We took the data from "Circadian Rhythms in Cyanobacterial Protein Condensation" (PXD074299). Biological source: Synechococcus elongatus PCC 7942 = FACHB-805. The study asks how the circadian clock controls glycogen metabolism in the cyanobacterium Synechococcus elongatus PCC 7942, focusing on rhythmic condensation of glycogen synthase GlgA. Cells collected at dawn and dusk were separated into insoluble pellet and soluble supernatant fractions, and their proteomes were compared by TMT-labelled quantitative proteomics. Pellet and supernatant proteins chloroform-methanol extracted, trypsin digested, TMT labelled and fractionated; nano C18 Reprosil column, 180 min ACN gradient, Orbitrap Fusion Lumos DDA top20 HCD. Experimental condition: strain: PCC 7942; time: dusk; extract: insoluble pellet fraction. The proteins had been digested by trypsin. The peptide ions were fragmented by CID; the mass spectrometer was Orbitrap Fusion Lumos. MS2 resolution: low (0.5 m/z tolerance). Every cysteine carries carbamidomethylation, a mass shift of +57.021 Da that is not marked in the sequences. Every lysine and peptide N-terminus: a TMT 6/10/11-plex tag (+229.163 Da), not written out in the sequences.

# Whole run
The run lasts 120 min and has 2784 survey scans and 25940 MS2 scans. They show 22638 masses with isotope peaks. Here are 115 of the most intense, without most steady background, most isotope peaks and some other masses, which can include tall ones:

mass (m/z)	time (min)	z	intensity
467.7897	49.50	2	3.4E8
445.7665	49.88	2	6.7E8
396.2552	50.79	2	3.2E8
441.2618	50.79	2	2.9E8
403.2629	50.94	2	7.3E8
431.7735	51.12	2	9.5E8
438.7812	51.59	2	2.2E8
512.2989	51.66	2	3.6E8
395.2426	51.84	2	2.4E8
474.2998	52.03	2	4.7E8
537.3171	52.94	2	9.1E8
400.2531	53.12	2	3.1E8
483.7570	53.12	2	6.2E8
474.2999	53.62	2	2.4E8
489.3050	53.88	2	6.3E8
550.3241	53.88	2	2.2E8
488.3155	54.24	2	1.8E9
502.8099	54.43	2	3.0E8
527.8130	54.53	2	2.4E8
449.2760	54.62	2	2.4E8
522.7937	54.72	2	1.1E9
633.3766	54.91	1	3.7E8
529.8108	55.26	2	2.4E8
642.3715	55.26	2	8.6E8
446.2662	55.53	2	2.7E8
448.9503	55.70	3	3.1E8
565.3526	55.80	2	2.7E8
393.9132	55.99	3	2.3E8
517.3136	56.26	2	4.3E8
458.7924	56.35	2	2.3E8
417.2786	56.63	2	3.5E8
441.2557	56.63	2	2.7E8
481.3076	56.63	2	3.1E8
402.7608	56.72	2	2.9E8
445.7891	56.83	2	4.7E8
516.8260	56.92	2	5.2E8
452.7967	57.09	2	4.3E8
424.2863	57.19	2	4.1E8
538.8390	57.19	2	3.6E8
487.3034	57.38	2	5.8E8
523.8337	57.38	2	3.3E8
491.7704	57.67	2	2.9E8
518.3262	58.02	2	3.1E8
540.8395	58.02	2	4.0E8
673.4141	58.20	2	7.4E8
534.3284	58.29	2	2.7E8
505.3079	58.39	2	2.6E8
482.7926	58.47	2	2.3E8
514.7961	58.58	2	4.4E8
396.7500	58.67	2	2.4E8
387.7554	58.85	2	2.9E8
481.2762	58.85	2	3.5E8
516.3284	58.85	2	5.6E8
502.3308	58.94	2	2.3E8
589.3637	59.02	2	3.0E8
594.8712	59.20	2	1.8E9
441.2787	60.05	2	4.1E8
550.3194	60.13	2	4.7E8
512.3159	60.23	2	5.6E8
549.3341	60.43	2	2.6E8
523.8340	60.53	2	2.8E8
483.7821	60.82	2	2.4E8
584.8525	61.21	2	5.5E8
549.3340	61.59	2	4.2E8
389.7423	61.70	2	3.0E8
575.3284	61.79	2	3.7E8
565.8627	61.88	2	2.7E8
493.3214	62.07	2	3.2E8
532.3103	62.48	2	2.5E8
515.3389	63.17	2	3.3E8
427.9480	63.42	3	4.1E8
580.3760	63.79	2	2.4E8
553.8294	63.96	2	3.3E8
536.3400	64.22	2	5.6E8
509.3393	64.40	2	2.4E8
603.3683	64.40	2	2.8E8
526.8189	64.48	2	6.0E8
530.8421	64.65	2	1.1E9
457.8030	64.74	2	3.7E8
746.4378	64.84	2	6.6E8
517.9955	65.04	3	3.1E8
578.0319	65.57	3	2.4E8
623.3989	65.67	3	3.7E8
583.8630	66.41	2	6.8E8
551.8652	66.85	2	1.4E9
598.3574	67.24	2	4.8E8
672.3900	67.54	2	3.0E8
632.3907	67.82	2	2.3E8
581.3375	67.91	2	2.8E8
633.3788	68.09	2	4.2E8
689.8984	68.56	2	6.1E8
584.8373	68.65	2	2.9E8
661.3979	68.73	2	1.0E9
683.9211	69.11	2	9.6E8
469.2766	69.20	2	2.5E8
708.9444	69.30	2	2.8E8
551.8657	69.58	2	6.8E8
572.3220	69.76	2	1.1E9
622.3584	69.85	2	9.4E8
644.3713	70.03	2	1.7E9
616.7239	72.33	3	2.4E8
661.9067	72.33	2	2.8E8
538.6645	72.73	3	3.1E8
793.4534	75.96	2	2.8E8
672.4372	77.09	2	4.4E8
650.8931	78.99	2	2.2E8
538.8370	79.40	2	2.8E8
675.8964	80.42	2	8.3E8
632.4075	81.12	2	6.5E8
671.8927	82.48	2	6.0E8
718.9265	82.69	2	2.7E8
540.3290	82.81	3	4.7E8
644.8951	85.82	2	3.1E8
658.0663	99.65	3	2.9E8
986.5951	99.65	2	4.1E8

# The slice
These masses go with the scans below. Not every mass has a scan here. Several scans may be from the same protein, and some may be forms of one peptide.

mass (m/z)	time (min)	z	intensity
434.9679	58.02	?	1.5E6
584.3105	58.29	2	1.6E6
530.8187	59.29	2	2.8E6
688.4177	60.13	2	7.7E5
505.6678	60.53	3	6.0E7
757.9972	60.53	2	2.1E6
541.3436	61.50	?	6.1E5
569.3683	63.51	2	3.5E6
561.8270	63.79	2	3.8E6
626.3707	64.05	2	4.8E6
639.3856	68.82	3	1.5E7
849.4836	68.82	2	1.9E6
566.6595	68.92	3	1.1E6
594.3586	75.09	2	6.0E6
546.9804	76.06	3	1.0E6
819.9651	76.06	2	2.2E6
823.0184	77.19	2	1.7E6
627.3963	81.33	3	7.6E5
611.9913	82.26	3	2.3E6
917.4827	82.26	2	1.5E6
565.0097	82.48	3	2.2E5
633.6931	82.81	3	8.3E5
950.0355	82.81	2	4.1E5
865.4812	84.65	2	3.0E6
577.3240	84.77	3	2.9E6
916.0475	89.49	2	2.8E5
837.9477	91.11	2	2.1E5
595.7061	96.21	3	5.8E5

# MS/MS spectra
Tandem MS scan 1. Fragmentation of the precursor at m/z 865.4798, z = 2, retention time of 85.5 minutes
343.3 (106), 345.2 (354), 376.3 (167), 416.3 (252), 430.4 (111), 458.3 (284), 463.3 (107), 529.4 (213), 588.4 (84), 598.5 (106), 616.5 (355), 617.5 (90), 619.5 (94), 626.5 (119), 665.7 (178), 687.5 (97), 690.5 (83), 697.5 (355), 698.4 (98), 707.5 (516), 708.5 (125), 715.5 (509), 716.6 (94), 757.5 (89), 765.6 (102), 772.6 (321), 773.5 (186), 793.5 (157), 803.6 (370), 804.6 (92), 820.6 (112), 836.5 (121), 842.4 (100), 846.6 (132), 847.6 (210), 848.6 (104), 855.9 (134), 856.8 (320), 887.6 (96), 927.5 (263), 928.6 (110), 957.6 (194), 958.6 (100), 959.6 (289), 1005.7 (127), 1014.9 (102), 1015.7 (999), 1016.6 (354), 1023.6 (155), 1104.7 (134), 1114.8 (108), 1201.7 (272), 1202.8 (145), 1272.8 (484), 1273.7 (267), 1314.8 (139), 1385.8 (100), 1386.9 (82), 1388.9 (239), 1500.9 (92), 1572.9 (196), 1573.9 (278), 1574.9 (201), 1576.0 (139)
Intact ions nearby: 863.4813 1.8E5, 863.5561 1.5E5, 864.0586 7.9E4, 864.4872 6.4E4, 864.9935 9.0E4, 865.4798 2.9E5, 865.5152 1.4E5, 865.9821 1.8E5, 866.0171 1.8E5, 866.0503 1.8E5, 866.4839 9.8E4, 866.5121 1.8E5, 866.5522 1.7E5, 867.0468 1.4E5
Possible sequences:
1. DLPAFSYPFSK (prob. 0.99)
Matched peaks: [(345.2, "b1"), (376.3, "y1"), (430.4, "a2"), (458.3, "b2"), (463.3, "y2"), (588.4, "y8²⁺"), (598.5, "a4"), (626.5, "b4"), (690.5, "y4-NH3"), (707.5, "y4"), (708.5, "y4 M+1"), (856.8, "precursor-H2O²⁺"), (957.6, "y6"), (958.6, "y6 M+1"), (1023.6, "b7"), (1104.7, "y7"), (1272.8, "y9"), (1273.7, "y9 M+1"), (1385.8, "y10"), (1386.9, "y10 M+1")]

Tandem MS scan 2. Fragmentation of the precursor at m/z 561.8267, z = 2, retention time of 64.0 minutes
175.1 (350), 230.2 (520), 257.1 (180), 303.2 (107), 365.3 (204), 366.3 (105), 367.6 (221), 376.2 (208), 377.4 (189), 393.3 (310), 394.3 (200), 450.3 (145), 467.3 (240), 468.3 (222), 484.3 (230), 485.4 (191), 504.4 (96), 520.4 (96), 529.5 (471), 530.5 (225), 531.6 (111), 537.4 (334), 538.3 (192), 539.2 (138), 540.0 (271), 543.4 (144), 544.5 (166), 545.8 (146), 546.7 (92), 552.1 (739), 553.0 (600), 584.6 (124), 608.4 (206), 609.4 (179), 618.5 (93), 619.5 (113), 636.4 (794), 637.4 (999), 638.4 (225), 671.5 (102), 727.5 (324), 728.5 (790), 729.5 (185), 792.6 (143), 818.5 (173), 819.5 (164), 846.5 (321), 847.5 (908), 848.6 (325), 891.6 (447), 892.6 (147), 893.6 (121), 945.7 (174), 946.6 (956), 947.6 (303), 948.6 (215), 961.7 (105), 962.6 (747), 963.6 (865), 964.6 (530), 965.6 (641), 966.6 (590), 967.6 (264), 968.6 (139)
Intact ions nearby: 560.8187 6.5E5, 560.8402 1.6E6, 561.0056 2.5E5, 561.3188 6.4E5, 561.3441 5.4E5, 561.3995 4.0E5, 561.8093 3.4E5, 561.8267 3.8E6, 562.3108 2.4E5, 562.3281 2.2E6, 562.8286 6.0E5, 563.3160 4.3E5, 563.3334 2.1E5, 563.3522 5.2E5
Possible sequences:
1. TAIASFAGR (prob. 0.90)
Matched peaks: [(175.1, "y1"), (303.2, "y3 or a1"), (450.3, "y4"), (537.4, "y5"), (608.4, "y6"), (792.6, "y8"), (891.6, "b7"), (892.6, "b7 M+1")]

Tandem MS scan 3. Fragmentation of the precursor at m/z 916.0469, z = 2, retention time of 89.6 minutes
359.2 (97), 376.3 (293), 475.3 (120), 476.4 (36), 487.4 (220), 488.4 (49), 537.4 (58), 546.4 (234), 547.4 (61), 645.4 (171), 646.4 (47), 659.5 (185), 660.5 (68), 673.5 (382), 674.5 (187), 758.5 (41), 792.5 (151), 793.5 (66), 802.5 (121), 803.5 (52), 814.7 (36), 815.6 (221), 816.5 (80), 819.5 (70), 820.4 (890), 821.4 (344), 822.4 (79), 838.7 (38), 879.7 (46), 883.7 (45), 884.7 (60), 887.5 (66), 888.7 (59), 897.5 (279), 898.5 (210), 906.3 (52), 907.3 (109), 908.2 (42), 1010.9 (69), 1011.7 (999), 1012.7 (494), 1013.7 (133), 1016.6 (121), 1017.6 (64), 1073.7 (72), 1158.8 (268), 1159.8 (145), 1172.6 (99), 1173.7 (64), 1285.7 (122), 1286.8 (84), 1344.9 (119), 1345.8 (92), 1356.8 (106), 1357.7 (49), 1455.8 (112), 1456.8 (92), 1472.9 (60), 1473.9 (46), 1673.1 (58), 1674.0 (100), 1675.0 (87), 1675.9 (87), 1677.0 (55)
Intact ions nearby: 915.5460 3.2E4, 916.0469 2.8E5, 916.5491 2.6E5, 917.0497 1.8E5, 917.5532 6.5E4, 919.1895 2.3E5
Possible sequences:
1. EQWFPVGVIAVK (prob. 0.99)
Matched peaks: [(359.2, "b1"), (376.3, "y1"), (475.3, "y2"), (476.4, "y2 M+1"), (487.4, "b2"), (488.4, "b2 M+1"), (546.4, "y3"), (547.4, "y3 M+1"), (645.4, "a3"), (659.5, "y4"), (660.5, "y4 M+1"), (673.5, "b3"), (674.5, "b3 M+1"), (758.5, "y5"), (792.5, "a4"), (802.5, "b4-H2O"), (815.6, "y6"), (816.5, "y6 M+1"), (820.4, "b4"), (821.4, "b4 M+1"), (897.5, "y7-NH3"), (907.3, "precursor-H2O²⁺"), (1011.7, "y8"), (1012.7, "y8 M+1"), (1016.6, "b6"), (1017.6, "b6 M+1"), (1073.7, "b7"), (1158.8, "y9"), (1159.8, "y9 M+1"), (1172.6, "b8"), (1173.7, "b8 M+1"), (1285.7, "b9"), (1286.8, "b9 M+1"), (1344.9, "y10"), (1345.8, "y10 M+1"), (1356.8, "b10"), (1357.7, "b10 M+1"), (1455.8, "b11"), (1456.8, "b11 M+1"), (1472.9, "y11"), (1473.9, "y11 M+1")]

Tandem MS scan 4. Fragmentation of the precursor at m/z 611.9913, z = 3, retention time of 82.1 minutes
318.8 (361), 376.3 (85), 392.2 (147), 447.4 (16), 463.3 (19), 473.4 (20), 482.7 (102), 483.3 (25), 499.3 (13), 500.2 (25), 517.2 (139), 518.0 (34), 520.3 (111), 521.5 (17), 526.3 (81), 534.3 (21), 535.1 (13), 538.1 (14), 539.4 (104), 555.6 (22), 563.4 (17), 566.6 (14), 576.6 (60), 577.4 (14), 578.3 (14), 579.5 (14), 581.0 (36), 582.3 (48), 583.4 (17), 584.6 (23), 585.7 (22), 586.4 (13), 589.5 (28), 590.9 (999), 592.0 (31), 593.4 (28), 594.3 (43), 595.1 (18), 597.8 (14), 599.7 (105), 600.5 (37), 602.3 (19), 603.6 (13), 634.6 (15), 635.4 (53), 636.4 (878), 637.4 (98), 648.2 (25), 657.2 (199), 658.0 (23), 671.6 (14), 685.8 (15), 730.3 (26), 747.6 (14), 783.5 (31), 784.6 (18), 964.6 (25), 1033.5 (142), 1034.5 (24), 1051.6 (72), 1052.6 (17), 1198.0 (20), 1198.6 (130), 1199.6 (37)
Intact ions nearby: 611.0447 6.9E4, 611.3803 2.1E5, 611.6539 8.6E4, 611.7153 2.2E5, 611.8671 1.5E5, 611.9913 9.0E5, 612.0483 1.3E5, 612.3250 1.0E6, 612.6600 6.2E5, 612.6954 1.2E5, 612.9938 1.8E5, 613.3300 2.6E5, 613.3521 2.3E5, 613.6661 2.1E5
Possible sequences:
1. FWSENASFPYK (prob. 0.99)
Matched peaks: [(318.8, "y3²⁺"), (376.3, "y1"), (392.2, "y4²⁺"), (482.7, "b6²⁺"), (517.2, "b7-H2O²⁺"), (526.3, "b7²⁺"), (539.4, "y2"), (590.9, "b8-H2O²⁺"), (599.7, "b8²⁺"), (636.4, "y3"), (637.4, "y3 M+1"), (783.5, "y4"), (784.6, "y4 M+1"), (964.6, "b6"), (1033.5, "b7-H2O"), (1051.6, "b7"), (1052.6, "b7 M+1"), (1198.6, "b8"), (1199.6, "b8 M+1")]

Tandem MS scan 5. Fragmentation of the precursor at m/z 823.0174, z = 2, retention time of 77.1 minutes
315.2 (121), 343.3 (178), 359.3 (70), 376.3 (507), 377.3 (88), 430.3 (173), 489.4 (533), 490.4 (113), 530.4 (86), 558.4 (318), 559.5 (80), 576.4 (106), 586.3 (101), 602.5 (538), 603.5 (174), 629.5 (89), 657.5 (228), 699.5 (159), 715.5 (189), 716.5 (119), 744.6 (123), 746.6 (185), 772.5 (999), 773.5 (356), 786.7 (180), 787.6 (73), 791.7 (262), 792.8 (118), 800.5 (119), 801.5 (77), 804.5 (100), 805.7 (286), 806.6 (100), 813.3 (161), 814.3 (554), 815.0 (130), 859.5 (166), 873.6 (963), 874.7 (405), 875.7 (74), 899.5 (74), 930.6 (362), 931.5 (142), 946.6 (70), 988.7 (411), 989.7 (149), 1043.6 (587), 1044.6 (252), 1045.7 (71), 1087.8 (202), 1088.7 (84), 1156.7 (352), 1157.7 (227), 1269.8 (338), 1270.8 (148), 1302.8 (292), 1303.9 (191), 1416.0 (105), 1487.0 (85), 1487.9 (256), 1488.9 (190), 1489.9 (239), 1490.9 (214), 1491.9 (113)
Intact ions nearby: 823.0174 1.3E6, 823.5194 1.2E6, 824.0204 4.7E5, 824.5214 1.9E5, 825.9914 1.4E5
Possible sequences:
1. LSQVDSAIIIK (prob. 0.99)
Matched peaks: [(315.2, "a1"), (343.3, "b1"), (359.3, "y1-NH3"), (376.3, "y1"), (377.3, "y1 M+1"), (430.3, "b2"), (489.4, "y2"), (490.4, "y2 M+1"), (530.4, "a3"), (558.4, "b3"), (559.5, "b3 M+1"), (602.5, "y3"), (603.5, "y3 M+1"), (629.5, "a4"), (657.5, "b4"), (715.5, "y4"), (772.5, "b5"), (773.5, "b5 M+1"), (786.7, "y5"), (787.6, "y5 M+1"), (814.3, "precursor-H2O²⁺"), (859.5, "b6"), (873.6, "y6"), (874.7, "y6 M+1"), (930.6, "b7"), (931.5, "b7 M+1"), (988.7, "y7"), (989.7, "y7 M+1"), (1043.6, "b8"), (1044.6, "b8 M+1"), (1087.8, "y8"), (1088.7, "y8 M+1"), (1156.7, "b9"), (1157.7, "b9 M+1"), (1269.8, "b10"), (1270.8, "b10 M+1"), (1302.8, "y10"), (1303.9, "y10 M+1")]

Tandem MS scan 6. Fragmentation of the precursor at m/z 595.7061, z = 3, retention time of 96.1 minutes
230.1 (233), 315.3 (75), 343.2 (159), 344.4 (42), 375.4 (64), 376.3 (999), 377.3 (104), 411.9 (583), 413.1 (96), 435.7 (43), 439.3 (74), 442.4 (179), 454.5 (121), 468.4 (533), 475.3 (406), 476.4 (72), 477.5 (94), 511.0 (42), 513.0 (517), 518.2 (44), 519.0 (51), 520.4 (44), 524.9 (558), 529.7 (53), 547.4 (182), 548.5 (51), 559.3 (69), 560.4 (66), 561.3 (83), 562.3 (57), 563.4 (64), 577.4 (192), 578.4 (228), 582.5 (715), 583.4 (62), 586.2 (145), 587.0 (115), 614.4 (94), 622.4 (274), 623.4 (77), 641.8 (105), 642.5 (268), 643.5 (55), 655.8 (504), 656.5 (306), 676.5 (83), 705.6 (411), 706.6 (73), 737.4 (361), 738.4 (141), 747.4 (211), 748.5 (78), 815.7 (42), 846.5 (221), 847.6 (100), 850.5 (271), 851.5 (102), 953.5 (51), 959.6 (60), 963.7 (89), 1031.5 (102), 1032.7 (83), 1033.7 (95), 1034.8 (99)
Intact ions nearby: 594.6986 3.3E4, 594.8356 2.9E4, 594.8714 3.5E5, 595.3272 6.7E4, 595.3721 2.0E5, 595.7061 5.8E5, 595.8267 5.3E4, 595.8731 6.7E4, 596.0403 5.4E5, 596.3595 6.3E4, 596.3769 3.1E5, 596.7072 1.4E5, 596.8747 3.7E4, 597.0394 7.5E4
Possible sequences:
1. LSLAHAILDFVK (prob. 0.99)
Matched peaks: [(315.3, "a1"), (343.2, "b1"), (376.3, "y1"), (377.3, "y1 M+1"), (411.9, "b6²⁺"), (468.4, "b7²⁺"), (475.3, "y2"), (476.4, "y2 M+1"), (524.9, "b8²⁺"), (577.4, "y8-H2O²⁺"), (582.5, "b9²⁺"), (614.4, "b4"), (622.4, "y3"), (623.4, "y3 M+1"), (655.8, "b10²⁺"), (705.6, "b11²⁺"), (737.4, "y4"), (738.4, "y4 M+1"), (850.5, "y5"), (851.5, "y5 M+1"), (963.7, "y6"), (1034.8, "y7")]

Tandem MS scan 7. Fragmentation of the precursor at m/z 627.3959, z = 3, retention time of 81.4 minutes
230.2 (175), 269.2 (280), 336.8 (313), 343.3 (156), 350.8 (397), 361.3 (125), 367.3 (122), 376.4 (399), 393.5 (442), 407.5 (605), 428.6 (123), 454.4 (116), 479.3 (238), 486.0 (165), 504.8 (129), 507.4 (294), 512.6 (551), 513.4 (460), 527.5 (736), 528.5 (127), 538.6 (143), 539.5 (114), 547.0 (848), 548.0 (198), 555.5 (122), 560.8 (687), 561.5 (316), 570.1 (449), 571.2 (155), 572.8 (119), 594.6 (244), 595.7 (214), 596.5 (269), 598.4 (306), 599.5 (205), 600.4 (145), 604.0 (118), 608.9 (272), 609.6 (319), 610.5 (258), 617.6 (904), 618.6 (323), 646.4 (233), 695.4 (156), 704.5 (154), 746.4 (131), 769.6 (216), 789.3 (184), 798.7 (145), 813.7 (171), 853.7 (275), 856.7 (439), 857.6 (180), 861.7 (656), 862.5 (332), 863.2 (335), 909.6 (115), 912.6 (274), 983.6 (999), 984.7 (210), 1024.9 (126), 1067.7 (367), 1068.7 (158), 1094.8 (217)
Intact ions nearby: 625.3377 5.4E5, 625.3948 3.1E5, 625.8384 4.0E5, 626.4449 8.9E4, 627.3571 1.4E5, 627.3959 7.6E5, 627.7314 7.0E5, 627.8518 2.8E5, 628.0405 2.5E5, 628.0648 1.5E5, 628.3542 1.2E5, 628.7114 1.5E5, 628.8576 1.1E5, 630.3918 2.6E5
Possible sequences:
1. LKIPNPLTAIGER (prob. 0.99)
Matched peaks: [(343.3, "b1"), (350.8, "b2²⁺"), (361.3, "y3"), (407.5, "b3²⁺"), (428.6, "y8²⁺"), (486.0, "y9²⁺"), (561.5, "b6²⁺"), (646.4, "y6"), (704.5, "b9²⁺"), (769.6, "y12²⁺"), (789.3, "b11²⁺"), (813.7, "b3"), (853.7, "b12²⁺"), (1067.7, "y10"), (1068.7, "y10 M+1")]

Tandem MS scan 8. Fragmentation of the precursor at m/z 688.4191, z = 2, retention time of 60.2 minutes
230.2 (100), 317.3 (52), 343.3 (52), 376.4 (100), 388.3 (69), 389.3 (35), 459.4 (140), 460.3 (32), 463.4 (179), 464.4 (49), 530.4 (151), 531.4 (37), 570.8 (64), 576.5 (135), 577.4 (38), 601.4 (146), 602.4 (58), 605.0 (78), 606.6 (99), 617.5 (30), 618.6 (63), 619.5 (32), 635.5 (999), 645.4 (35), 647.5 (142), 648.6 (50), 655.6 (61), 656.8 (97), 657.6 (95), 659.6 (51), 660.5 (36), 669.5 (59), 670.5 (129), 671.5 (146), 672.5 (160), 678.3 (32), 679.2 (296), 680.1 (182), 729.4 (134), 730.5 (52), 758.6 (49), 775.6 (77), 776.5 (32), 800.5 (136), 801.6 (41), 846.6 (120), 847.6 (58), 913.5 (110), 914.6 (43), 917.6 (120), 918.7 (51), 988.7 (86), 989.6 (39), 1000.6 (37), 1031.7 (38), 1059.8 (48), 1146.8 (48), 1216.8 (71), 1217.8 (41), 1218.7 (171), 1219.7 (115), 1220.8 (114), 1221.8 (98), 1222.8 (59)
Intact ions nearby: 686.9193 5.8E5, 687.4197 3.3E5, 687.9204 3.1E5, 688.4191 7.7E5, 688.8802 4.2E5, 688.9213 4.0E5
Possible sequences:
1. SAAAAQALSK (prob. 0.99)
Matched peaks: [(317.3, "b1"), (376.4, "y1"), (388.3, "b2"), (459.4, "b3"), (460.3, "b3 M+1"), (463.4, "y2"), (464.4, "y2 M+1"), (530.4, "b4"), (531.4, "b4 M+1"), (576.5, "y3"), (577.4, "y3 M+1"), (601.4, "b5"), (602.4, "b5 M+1"), (647.5, "y4"), (648.6, "y4 M+1"), (729.4, "b6"), (730.5, "b6 M+1"), (758.6, "y5-NH3"), (775.6, "y5"), (776.5, "y5 M+1"), (800.5, "b7"), (801.6, "b7 M+1"), (846.6, "y6"), (847.6, "y6 M+1"), (913.5, "b8"), (914.6, "b8 M+1"), (917.6, "y7"), (918.7, "y7 M+1"), (988.7, "y8"), (989.6, "y8 M+1"), (1000.6, "b9"), (1059.8, "y9")]

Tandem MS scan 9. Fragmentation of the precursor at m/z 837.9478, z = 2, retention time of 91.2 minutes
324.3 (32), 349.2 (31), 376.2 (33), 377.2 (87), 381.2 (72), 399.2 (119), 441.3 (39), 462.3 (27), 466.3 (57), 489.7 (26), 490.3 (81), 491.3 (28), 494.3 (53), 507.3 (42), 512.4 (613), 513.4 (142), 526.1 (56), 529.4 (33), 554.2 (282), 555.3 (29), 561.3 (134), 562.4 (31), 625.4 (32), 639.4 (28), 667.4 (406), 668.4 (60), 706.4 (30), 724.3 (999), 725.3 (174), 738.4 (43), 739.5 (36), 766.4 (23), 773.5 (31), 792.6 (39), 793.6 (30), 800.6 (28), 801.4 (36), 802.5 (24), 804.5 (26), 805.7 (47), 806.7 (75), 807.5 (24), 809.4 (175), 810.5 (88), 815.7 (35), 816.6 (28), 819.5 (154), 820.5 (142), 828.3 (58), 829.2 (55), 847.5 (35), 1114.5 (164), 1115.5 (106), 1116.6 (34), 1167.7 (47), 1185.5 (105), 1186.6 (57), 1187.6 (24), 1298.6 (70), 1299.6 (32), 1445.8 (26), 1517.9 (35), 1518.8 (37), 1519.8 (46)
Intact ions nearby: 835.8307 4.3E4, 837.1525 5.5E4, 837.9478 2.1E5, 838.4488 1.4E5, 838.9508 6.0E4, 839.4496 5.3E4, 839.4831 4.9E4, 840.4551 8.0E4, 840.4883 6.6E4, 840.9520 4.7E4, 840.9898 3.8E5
Possible sequences:
1. FIAPFSFSTLCR (prob. 0.90)
Matched peaks: [(349.2, "a1"), (377.2, "b1"), (462.3, "a2"), (490.3, "b2"), (491.3, "b2 M+1"), (561.3, "b3"), (562.4, "b3 M+1"), (766.4, "y6-NH3"), (1114.5, "y9"), (1115.5, "y9 M+1"), (1185.5, "y10"), (1186.6, "y10 M+1"), (1298.6, "y11"), (1299.6, "y11 M+1")]

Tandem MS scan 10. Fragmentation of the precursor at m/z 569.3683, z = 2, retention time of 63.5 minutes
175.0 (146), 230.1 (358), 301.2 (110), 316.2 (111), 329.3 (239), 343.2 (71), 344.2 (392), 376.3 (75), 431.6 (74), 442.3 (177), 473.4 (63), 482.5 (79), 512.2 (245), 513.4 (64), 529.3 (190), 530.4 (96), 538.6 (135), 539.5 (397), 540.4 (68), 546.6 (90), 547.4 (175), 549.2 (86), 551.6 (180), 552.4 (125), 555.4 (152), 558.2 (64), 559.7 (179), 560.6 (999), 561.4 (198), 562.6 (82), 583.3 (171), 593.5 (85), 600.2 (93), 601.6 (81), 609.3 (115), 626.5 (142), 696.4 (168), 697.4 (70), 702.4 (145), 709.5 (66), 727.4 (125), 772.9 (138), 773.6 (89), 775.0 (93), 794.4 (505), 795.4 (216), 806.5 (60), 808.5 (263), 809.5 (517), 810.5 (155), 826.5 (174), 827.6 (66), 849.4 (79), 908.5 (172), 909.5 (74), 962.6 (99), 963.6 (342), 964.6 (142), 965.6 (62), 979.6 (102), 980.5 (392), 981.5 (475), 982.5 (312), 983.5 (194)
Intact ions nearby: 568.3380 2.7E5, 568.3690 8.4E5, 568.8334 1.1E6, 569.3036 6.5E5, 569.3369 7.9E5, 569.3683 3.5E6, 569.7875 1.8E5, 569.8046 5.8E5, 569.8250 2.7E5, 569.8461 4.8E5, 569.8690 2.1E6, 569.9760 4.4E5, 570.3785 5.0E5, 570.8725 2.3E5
Possible sequences:
1. VLLATVHR (prob. 0.99)
Matched peaks: [(175.0, "y1"), (301.2, "a1"), (329.3, "b1"), (442.3, "b2"), (482.5, "b7²⁺"), (512.2, "y4"), (513.4, "y4 M+1"), (555.4, "b3"), (560.6, "precursor-H2O²⁺"), (583.3, "y5"), (626.5, "b4"), (696.4, "y6"), (697.4, "y6 M+1"), (709.5, "b5-H2O"), (727.4, "b5"), (808.5, "b6-H2O"), (809.5, "y7"), (810.5, "y7 M+1"), (826.5, "b6"), (827.6, "b6 M+1"), (963.6, "b7"), (964.6, "b7 M+1")]

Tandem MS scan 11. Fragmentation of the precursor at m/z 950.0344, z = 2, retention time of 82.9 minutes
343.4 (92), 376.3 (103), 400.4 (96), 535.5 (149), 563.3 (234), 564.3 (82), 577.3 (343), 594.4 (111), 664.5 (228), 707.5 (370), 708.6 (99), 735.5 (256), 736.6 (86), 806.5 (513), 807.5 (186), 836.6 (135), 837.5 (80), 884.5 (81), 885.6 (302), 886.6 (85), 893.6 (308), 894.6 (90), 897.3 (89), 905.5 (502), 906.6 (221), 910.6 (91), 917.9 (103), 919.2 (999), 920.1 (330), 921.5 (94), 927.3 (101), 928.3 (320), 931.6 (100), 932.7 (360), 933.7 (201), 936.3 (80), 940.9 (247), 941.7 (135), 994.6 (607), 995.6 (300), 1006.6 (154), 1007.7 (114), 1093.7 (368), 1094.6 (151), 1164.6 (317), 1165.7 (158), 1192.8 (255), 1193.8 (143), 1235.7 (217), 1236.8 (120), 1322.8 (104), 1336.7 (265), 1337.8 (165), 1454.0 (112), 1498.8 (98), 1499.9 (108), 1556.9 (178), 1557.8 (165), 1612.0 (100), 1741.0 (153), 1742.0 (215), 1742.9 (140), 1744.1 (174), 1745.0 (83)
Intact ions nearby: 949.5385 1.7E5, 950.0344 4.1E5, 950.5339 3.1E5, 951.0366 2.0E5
Possible sequences:
1. LGYTAAVTGELW(diox)K (prob. 0.85)
2. something else (prob. 0.15)
Matched peaks: [(343.4, "b1"), (376.3, "y1"), (400.4, "b2"), (535.5, "a3"), (563.3, "b3"), (564.3, "b3 M+1"), (594.4, "y2"), (664.5, "b4"), (707.5, "y3"), (708.6, "y3 M+1"), (735.5, "b5"), (736.6, "b5 M+1"), (806.5, "b6"), (807.5, "b6 M+1"), (836.6, "y4"), (837.5, "y4 M+1"), (893.6, "y5"), (894.6, "y5 M+1"), (905.5, "b7"), (906.6, "b7 M+1"), (940.9, "precursor-H2O²⁺"), (994.6, "y6"), (995.6, "y6 M+1"), (1006.6, "b8"), (1007.7, "b8 M+1"), (1093.7, "y7"), (1094.6, "y7 M+1"), (1164.6, "y8"), (1165.7, "y8 M+1"), (1192.8, "b10"), (1193.8, "b10 M+1"), (1235.7, "y9"), (1236.8, "y9 M+1"), (1336.7, "y10"), (1337.8, "y10 M+1"), (1499.9, "y11"), (1556.9, "y12"), (1557.8, "y12 M+1")]

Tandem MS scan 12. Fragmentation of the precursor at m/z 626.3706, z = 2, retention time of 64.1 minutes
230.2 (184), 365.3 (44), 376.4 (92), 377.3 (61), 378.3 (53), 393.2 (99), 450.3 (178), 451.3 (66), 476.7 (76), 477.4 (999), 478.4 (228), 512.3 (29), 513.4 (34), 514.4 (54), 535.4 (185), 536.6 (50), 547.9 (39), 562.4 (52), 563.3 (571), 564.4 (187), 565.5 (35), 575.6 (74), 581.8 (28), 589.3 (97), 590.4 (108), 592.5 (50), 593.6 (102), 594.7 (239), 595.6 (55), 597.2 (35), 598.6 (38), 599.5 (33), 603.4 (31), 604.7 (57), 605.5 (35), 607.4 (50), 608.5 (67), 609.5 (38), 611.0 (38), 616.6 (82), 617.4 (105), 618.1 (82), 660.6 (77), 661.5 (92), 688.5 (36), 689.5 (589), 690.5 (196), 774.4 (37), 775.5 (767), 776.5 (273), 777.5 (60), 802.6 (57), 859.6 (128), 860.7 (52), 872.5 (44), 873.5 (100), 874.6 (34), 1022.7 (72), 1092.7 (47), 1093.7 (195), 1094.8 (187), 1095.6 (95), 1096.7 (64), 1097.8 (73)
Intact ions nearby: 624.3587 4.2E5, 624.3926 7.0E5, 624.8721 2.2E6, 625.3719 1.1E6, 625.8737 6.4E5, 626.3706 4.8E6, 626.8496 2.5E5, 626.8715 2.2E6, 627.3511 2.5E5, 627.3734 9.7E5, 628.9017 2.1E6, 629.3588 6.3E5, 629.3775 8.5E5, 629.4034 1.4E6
Possible sequences:
1. YGLPDTK (prob. 0.99)
Matched peaks: [(365.3, "a1"), (376.4, "y1"), (393.2, "b1"), (450.3, "b2"), (451.3, "b2 M+1"), (477.4, "y2"), (478.4, "y2 M+1"), (535.4, "a3"), (563.3, "b3"), (564.4, "b3 M+1"), (592.5, "y3"), (617.4, "precursor-H2O²⁺"), (660.6, "b4"), (689.5, "y4"), (690.5, "y4 M+1"), (775.5, "b5"), (776.5, "b5 M+1"), (802.6, "y5"), (859.6, "y6"), (860.7, "y6 M+1")]

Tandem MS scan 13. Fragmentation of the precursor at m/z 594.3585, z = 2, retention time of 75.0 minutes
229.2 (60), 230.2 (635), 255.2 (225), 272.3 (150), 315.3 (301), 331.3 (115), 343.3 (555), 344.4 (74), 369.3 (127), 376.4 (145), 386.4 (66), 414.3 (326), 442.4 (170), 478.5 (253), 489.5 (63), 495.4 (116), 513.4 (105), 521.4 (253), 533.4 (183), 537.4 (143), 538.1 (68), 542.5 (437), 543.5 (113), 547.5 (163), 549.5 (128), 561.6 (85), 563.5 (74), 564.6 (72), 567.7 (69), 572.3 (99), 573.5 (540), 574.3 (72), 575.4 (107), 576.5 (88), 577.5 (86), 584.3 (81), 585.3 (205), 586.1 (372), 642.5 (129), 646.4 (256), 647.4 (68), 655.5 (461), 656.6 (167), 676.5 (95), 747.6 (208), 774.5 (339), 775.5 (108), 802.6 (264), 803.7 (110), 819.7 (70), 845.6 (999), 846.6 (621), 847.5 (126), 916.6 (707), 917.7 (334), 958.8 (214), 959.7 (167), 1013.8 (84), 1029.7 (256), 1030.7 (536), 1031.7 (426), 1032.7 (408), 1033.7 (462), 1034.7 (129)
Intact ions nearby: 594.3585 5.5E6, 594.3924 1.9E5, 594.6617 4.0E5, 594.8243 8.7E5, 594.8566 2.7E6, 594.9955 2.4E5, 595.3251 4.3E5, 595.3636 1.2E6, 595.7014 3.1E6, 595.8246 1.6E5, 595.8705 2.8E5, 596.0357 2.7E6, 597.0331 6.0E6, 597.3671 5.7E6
Possible sequences:
1. IAQIFNPR (prob. 0.99)
Matched peaks: [(255.2, "y2-NH3"), (272.3, "y2"), (315.3, "a1"), (343.3, "b1"), (414.3, "b2"), (533.4, "y4"), (542.5, "b3"), (543.5, "b3 M+1"), (585.3, "precursor-H2O²⁺"), (646.4, "y5"), (647.4, "y5 M+1"), (655.5, "b4"), (656.6, "b4 M+1"), (774.5, "y6"), (775.5, "y6 M+1"), (802.6, "b5"), (803.7, "b5 M+1"), (845.6, "y7"), (846.6, "y7 M+1"), (916.6, "b6"), (917.7, "b6 M+1"), (1013.8, "b7")]

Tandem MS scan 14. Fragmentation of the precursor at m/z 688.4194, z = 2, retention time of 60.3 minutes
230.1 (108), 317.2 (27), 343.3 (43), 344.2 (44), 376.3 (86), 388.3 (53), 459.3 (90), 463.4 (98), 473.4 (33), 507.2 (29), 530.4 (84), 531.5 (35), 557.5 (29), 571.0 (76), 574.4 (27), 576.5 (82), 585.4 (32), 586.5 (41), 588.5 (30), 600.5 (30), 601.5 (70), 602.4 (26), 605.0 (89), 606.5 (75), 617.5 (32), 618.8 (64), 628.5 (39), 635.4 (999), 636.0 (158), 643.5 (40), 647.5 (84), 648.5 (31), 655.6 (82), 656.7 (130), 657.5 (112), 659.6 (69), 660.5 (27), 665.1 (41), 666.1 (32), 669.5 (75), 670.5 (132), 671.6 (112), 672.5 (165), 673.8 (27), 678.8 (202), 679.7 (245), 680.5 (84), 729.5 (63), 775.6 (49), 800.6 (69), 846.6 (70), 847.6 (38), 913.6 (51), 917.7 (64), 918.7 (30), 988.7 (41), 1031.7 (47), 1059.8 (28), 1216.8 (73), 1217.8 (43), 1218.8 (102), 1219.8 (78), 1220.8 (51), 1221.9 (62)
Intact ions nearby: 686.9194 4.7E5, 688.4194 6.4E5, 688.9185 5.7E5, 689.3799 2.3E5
Same precursor as scan 8 and at about the same time. Recurring here: that scan's y2, y3, y4, y5, y6, y7, y8 and y9.
Possible sequences:
1. SAAAAQALSK (prob. 0.99)
Matched peaks: [(317.2, "b1"), (376.3, "y1"), (388.3, "b2"), (459.3, "b3"), (463.4, "y2"), (530.4, "b4"), (531.5, "b4 M+1"), (576.5, "y3"), (601.5, "b5"), (602.4, "b5 M+1"), (647.5, "y4"), (648.5, "y4 M+1"), (679.7, "precursor-H2O²⁺"), (729.5, "b6"), (775.6, "y5"), (800.6, "b7"), (846.6, "y6"), (847.6, "y6 M+1"), (913.6, "b8"), (917.7, "y7"), (918.7, "y7 M+1"), (988.7, "y8"), (1059.8, "y9")]

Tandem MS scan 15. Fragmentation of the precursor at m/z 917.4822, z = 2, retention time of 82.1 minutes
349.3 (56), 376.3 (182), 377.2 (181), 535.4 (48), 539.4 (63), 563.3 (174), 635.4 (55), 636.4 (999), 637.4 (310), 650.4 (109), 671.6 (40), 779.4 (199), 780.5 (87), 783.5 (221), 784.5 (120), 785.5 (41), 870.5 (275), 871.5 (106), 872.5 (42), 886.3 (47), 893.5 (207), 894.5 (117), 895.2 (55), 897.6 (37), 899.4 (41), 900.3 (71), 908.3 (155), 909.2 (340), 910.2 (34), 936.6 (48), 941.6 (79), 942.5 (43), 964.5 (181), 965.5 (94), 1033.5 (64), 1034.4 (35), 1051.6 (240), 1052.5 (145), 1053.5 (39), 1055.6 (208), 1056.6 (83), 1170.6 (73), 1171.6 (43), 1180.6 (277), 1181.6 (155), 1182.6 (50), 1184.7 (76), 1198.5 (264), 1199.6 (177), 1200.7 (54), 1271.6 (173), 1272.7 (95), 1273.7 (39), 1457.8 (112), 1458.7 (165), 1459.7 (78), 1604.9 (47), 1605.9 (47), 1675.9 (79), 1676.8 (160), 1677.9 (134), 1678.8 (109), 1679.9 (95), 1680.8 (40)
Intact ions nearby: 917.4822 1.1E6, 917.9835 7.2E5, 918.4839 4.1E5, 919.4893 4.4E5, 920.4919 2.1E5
The same neutral mass as scan 4, in a different charge state and at about the same time. Recurring here: scan 4's b6, b7, b8, y1, y2, y3 and y4.
Possible sequences:
1. FWSENASFPYK (prob. 0.99)
Matched peaks: [(349.3, "a1"), (376.3, "y1"), (377.2, "b1"), (535.4, "a2"), (539.4, "y2"), (563.3, "b2"), (636.4, "y3"), (637.4, "y3 M+1"), (650.4, "b3"), (779.4, "b4"), (780.5, "b4 M+1"), (783.5, "y4"), (784.5, "y4 M+1"), (870.5, "y5"), (871.5, "y5 M+1"), (893.5, "b5"), (894.5, "b5 M+1"), (908.3, "precursor-H2O²⁺"), (936.6, "a6"), (941.6, "y6"), (942.5, "y6 M+1"), (964.5, "b6"), (965.5, "b6 M+1"), (1033.5, "b7-H2O"), (1051.6, "b7"), (1052.5, "b7 M+1"), (1055.6, "y7"), (1056.6, "y7 M+1"), (1170.6, "a8"), (1180.6, "b8-H2O"), (1184.7, "y8"), (1198.5, "b8"), (1199.6, "b8 M+1"), (1271.6, "y9"), (1272.7, "y9 M+1"), (1457.8, "y10"), (1458.7, "b10"), (1459.7, "b10 M+1")]

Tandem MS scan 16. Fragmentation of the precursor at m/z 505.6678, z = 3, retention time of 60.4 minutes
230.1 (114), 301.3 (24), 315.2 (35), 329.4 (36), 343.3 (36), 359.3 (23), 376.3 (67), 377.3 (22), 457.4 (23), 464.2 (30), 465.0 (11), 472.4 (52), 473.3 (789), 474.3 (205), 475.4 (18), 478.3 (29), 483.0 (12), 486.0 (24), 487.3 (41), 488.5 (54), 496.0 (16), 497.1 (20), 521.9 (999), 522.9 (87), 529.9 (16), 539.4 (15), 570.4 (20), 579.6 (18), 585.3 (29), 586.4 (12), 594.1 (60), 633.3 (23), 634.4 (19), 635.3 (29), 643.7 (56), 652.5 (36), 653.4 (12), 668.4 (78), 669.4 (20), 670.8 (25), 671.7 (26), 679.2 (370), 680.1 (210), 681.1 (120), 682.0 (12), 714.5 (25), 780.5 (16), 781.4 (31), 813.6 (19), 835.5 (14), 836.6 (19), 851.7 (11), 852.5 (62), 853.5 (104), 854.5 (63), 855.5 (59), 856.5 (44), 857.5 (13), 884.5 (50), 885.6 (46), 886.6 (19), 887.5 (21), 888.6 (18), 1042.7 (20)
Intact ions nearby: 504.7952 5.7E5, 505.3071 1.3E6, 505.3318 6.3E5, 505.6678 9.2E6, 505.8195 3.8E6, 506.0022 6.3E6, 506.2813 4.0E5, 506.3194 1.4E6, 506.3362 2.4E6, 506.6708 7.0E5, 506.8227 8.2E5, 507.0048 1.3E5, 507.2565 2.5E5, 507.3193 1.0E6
Possible sequences:
1. VQIKDPK (prob. 0.99)
Matched peaks: [(301.3, "a1"), (329.4, "b1"), (359.3, "y1-NH3"), (376.3, "y1"), (377.3, "y1 M+1"), (457.4, "b2"), (473.3, "y2"), (474.3, "y2 M+1"), (521.9, "b5²⁺"), (594.1, "y6²⁺")]

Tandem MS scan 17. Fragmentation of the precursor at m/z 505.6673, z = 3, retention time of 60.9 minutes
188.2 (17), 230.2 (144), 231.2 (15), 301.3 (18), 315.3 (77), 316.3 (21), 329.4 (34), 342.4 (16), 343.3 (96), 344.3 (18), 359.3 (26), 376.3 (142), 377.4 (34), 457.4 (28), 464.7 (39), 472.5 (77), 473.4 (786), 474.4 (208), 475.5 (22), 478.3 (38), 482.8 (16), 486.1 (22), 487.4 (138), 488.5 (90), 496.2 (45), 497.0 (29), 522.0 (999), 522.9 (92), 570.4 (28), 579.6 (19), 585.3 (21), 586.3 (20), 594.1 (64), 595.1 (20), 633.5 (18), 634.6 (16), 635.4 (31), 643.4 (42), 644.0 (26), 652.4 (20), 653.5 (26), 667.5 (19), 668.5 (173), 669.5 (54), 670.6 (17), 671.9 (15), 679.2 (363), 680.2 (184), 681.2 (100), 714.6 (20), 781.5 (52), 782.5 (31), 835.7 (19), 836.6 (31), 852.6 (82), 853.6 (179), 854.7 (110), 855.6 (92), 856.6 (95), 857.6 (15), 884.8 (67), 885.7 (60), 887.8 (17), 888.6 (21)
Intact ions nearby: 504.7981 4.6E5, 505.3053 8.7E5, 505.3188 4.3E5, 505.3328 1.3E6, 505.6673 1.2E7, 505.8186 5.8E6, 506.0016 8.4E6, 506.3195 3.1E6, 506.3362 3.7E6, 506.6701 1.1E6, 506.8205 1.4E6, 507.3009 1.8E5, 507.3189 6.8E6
Same precursor as scan 16 and at about the same time. The peaks in common include that scan's b1, b2, b5²⁺, y1 and y6²⁺.
Possible sequences:
1. VQIKDPK (prob. 0.98)
Matched peaks: [(329.4, "b1"), (359.3, "y1-NH3"), (376.3, "y1"), (377.4, "y1 M+1"), (457.4, "b2"), (473.4, "y2 or y4²⁺"), (522.0, "b5²⁺"), (594.1, "y6²⁺")]

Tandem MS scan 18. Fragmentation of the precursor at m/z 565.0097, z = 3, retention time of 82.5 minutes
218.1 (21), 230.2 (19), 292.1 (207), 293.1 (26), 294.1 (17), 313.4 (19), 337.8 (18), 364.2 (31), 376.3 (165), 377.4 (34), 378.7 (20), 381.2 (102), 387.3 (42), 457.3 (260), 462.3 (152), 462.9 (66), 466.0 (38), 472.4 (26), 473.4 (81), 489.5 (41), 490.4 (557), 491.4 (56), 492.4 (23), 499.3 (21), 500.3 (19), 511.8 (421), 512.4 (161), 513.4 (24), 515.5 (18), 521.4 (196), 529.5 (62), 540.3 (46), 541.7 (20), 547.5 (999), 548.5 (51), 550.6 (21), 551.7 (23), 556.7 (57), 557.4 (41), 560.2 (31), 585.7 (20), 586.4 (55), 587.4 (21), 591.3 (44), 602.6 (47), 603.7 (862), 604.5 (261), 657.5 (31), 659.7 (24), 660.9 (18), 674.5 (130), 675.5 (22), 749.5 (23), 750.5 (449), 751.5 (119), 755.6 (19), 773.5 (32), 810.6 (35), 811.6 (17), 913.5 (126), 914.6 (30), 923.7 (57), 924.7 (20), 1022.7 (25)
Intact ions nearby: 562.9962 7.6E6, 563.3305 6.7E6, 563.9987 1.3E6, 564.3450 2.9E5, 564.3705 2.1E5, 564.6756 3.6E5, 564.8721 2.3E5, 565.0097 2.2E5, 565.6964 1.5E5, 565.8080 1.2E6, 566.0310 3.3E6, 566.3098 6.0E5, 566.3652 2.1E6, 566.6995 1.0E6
Possible sequences: no peptide assigned

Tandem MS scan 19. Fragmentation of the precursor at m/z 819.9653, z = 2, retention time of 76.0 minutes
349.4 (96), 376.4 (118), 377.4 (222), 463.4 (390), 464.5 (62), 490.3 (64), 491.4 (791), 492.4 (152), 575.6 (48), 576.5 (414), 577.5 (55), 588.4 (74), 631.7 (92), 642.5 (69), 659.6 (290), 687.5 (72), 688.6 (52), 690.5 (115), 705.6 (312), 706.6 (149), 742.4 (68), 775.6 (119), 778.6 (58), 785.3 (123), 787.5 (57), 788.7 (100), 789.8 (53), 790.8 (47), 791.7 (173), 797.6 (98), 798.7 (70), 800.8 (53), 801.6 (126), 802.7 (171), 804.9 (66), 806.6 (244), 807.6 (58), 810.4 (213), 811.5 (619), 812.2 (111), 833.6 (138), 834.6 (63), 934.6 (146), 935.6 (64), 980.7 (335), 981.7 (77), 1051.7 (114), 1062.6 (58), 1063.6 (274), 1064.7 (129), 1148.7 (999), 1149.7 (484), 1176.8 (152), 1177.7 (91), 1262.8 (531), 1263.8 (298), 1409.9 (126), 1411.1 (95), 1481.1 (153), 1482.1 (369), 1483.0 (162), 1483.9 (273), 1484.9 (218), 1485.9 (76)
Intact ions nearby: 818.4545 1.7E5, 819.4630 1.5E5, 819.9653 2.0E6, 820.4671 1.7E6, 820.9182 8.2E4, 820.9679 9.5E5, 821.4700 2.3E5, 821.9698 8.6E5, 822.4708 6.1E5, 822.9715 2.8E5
Possible sequences:
1. FNPAFQELSK (prob. 0.99)
Matched peaks: [(349.4, "a1"), (376.4, "y1"), (377.4, "b1"), (463.4, "y2 or a2"), (491.4, "b2"), (492.4, "b2 M+1"), (576.5, "y3"), (577.5, "y3 M+1"), (588.4, "b3"), (642.5, "b4-NH3"), (659.6, "b4"), (687.5, "y4-H2O"), (705.6, "y4"), (706.6, "y4 M+1"), (778.6, "a5"), (806.6, "b5"), (807.6, "b5 M+1"), (833.6, "y5"), (834.6, "y5 M+1"), (934.6, "b6"), (935.6, "b6 M+1"), (980.7, "y6"), (981.7, "y6 M+1"), (1051.7, "y7"), (1063.6, "b7"), (1064.7, "b7 M+1"), (1148.7, "y8"), (1149.7, "y8 M+1"), (1176.8, "b8"), (1177.7, "b8 M+1"), (1262.8, "y9")]

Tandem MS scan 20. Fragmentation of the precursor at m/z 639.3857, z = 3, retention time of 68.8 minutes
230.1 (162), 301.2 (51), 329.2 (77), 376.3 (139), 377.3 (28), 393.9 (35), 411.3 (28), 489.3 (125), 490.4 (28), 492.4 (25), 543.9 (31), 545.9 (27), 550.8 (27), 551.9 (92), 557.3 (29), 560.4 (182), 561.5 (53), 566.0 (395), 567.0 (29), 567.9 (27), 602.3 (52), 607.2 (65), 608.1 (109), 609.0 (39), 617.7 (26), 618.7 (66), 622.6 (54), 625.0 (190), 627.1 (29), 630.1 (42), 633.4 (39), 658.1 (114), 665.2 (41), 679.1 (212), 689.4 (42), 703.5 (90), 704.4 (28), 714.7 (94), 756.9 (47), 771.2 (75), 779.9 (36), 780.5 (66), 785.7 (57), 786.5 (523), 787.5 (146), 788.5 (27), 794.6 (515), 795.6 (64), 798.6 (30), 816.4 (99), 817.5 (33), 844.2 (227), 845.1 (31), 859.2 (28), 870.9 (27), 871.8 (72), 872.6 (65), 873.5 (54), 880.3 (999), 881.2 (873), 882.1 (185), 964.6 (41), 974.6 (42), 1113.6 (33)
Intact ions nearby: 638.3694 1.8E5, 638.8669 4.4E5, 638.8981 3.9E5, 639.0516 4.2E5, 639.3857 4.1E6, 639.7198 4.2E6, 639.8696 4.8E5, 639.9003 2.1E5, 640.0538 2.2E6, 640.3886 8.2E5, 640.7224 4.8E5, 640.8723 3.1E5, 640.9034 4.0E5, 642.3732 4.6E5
Possible sequences:
1. VCITLGTRPEAIK (prob. 0.99)
Matched peaks: [(301.2, "a1"), (329.2, "b1"), (376.3, "y1"), (377.3, "y1 M+1"), (489.3, "b2 or y2"), (550.8, "y8²⁺"), (560.4, "y3"), (561.5, "y3 M+1"), (566.0, "b8²⁺"), (602.3, "b3"), (658.1, "y10²⁺"), (679.1, "b10²⁺"), (689.4, "y4"), (703.5, "b4"), (704.4, "b4 M+1"), (714.7, "y11²⁺ or b11²⁺"), (786.5, "y5"), (787.5, "y5 M+1"), (794.6, "y12²⁺"), (798.6, "b5-H2O"), (816.4, "b5"), (817.5, "b5 M+1"), (974.6, "b7"), (1113.6, "b8-NH3")]

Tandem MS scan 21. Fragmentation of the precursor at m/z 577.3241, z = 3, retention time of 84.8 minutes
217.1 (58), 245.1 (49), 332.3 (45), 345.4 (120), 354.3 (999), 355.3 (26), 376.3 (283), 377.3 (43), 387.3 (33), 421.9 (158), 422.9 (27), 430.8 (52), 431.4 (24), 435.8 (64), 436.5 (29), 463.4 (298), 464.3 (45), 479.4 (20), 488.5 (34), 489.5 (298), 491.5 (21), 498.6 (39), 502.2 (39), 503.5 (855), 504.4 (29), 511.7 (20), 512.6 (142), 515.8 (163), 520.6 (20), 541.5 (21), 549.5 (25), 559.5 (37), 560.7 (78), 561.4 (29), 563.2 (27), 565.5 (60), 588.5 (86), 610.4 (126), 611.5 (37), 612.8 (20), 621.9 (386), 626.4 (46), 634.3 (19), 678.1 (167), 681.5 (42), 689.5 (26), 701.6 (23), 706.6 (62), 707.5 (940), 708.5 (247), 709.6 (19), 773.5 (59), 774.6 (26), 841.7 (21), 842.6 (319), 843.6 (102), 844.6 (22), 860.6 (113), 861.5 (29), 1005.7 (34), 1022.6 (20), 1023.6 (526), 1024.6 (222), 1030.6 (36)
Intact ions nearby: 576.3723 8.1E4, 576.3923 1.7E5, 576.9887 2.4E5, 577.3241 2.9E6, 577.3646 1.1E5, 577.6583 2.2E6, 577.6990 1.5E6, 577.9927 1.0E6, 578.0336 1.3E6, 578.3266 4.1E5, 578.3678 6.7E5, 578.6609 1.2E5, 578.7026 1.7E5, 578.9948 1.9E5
The same neutral mass as scan 1, in a different charge state. The peaks in common include scan 1's b4, b7, y1, y2, y4 and y8²⁺.
Possible sequences:
1. DLPAFSYPFSK (prob. 0.99)
Matched peaks: [(354.3, "y4²⁺"), (376.3, "y1"), (377.3, "y1 M+1"), (387.3, "b5²⁺"), (421.9, "b6-H2O²⁺"), (430.8, "b6²⁺"), (435.8, "y5²⁺"), (463.4, "y2"), (464.3, "y2 M+1"), (503.5, "b7-H2O²⁺"), (512.6, "b7²⁺"), (588.5, "y8²⁺"), (610.4, "y3"), (611.5, "y3 M+1"), (626.4, "b4"), (678.1, "b10²⁺"), (689.5, "y4-H2O"), (707.5, "y4"), (708.5, "y4 M+1"), (773.5, "b5"), (774.6, "b5 M+1"), (842.6, "b6-H2O"), (843.6, "b6-H2O M+1"), (860.6, "b6"), (861.5, "b6 M+1"), (1023.6, "b7"), (1024.6, "b7 M+1")]

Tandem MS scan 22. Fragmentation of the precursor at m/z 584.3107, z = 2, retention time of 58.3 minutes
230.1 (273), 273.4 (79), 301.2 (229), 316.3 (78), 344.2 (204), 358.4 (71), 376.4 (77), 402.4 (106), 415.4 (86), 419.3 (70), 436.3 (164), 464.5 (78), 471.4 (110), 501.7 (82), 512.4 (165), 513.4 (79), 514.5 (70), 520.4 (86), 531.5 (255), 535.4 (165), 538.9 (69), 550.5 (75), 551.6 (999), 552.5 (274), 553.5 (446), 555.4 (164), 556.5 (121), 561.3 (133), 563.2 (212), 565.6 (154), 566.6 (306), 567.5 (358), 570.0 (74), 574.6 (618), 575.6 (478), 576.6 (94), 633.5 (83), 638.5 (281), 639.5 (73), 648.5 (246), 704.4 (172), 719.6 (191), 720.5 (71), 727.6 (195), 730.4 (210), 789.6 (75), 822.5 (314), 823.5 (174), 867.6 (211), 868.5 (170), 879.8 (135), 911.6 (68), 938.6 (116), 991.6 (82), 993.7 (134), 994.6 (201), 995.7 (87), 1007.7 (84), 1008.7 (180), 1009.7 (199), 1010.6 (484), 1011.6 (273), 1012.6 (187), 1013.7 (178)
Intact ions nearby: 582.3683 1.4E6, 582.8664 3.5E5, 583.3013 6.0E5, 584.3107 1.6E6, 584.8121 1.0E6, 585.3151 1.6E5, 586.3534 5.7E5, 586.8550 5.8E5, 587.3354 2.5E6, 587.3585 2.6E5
Possible sequences:
1. AYALACNR (prob. 0.99)
Matched peaks: [(273.4, "a1"), (301.2, "b1"), (436.3, "a2"), (464.5, "b2"), (520.4, "y4"), (535.4, "b3"), (633.5, "y5"), (648.5, "b4"), (704.4, "y6"), (719.6, "b5"), (720.5, "b5 M+1"), (867.6, "y7"), (879.8, "b6"), (993.7, "b7")]

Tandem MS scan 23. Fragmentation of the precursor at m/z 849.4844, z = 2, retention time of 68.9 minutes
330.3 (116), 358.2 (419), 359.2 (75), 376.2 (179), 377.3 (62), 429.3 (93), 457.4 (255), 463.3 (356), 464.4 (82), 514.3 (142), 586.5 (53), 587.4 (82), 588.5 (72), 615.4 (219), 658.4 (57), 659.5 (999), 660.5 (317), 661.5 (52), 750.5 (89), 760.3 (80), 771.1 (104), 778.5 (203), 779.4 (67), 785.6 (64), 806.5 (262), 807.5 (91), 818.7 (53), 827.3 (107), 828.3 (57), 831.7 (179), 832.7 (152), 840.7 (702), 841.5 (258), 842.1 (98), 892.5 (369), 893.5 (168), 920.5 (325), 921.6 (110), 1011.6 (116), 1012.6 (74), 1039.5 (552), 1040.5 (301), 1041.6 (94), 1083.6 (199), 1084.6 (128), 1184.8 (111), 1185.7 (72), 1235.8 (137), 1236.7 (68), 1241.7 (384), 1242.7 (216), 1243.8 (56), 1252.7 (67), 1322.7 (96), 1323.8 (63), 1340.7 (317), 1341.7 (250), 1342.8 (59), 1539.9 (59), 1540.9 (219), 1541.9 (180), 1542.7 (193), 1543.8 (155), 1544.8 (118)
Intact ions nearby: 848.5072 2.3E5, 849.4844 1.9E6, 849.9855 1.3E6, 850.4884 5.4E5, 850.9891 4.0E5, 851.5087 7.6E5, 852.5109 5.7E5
Possible sequences:
1. QVGTYNFPVSK (prob. 0.99)
Matched peaks: [(330.3, "a1"), (358.2, "b1"), (376.2, "y1"), (377.3, "y1 M+1"), (429.3, "a2"), (457.4, "b2"), (463.3, "y2"), (464.4, "y2 M+1"), (514.3, "b3"), (587.4, "a4"), (615.4, "b4"), (659.5, "y4"), (660.5, "y4 M+1"), (750.5, "a5"), (760.3, "b5-H2O"), (778.5, "b5"), (779.4, "b5 M+1"), (806.5, "y5"), (807.5, "y5 M+1"), (840.7, "precursor-H2O²⁺"), (892.5, "b6"), (893.5, "b6 M+1"), (920.5, "y6"), (921.6, "y6 M+1"), (1039.5, "b7"), (1040.5, "b7 M+1"), (1083.6, "y7"), (1084.6, "y7 M+1"), (1184.8, "y8"), (1185.7, "y8 M+1"), (1235.8, "b9"), (1236.7, "b9 M+1"), (1241.7, "y9"), (1242.7, "y9 M+1"), (1322.7, "b10"), (1340.7, "y10"), (1341.7, "y10 M+1")]

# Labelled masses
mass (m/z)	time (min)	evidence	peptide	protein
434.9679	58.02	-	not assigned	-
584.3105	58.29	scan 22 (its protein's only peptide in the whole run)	AYALACNR	Anthranilate synthase component 1 (Q31PI6) (rests on one peptide)
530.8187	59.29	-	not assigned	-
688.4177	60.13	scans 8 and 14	SAAAAQALSK	Probable oxidoreductase (Q31JZ3)
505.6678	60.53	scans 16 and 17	VQIKDPK	nrtA
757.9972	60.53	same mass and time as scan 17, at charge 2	VQIKDPK	nrtA
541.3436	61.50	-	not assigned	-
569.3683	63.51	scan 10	VLLATVHR	UDP-N-acetylglucosamine 2-epimerase (non-hydrolyzing) (Q31QT5)
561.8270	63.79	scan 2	TAIASFAGR	coaBC
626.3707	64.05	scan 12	YGLPDTK	nrtA
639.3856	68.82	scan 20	VCITLGTRPEAIK	UDP-N-acetylglucosamine 2-epimerase (non-hydrolyzing) (Q31QT5)
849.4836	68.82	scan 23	QVGTYNFPVSK	Oxalate decarboxylase (Q31KK1)
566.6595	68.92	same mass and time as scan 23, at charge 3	QVGTYNFPVSK	Oxalate decarboxylase (Q31KK1)
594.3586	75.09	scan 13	IAQIFNPR	Uncharacterized protein (Q31NH5)
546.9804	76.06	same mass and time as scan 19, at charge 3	FNPAFQELSK	Probable oxidoreductase (Q31JZ3)
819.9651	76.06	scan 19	FNPAFQELSK	Probable oxidoreductase (Q31JZ3)
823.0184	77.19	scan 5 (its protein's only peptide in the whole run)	LSQVDSAIIIK	Cobalt-factor II C20-methyltransferase / precorrin-2 C20-methyltransferase (Q31M36) (rests on one peptide)
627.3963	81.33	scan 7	LKIPNPLTAIGER	Uncharacterized protein (Q31NH5)
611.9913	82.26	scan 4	FWSENASFPYK	nrtA
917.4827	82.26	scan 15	FWSENASFPYK	nrtA
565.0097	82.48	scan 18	not assigned	-
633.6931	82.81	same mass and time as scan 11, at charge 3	LGYTAAVTGELW(diox)K	nrtA
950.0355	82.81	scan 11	LGYTAAVTGELW(diox)K	nrtA
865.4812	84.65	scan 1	DLPAFSYPFSK	Oxalate decarboxylase (Q31KK1)
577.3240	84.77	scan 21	DLPAFSYPFSK	Oxalate decarboxylase (Q31KK1)
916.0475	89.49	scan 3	EQWFPVGVIAVK	Uncharacterized protein (Q31NH5)
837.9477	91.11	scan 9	FIAPFSFSTLCR	coaBC
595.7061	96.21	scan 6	LSLAHAILDFVK	coaBC

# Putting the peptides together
- Scans 1, 21 and 23: 2 peptides of Oxalate decarboxylase (Synpcc7942_2388, Q31KK1). These scans cover residues 46-56 and 69-79 of its 389 residues.
- Scans 2, 6 and 9: 3 peptides of Coenzyme A biosynthesis bifunctional protein CoaBC (coaBC, Q31RJ5). These scans cover residues 2-10, 50-61 and 395-406 of its 408 residues.
- Scans 3, 7 and 13: 3 peptides of Uncharacterized protein (Synpcc7942_1364, Q31NH5). These scans cover residues 50-61 and 116-136 of its 138 residues.
- Scans 4, 11, 12, 15, 16 and 17: 4 peptides of Nitrate/nitrite binding protein NrtA (nrtA, P38043). These scans cover residues 83-89, 163-169, 251-263 and 349-359 of its 443 residues.
- Scans 8, 14 and 19: 2 peptides of Probable oxidoreductase (Synpcc7942_2596, Q31JZ3). These scans cover residues 2-11 and 136-145 of its 353 residues.
- Scans 10 and 20: 2 peptides of UDP-N-acetylglucosamine 2-epimerase (non-hydrolyzing) (Synpcc7942_0552, Q31QT5). These scans cover residues 8-20 and 203-210 of its 372 residues.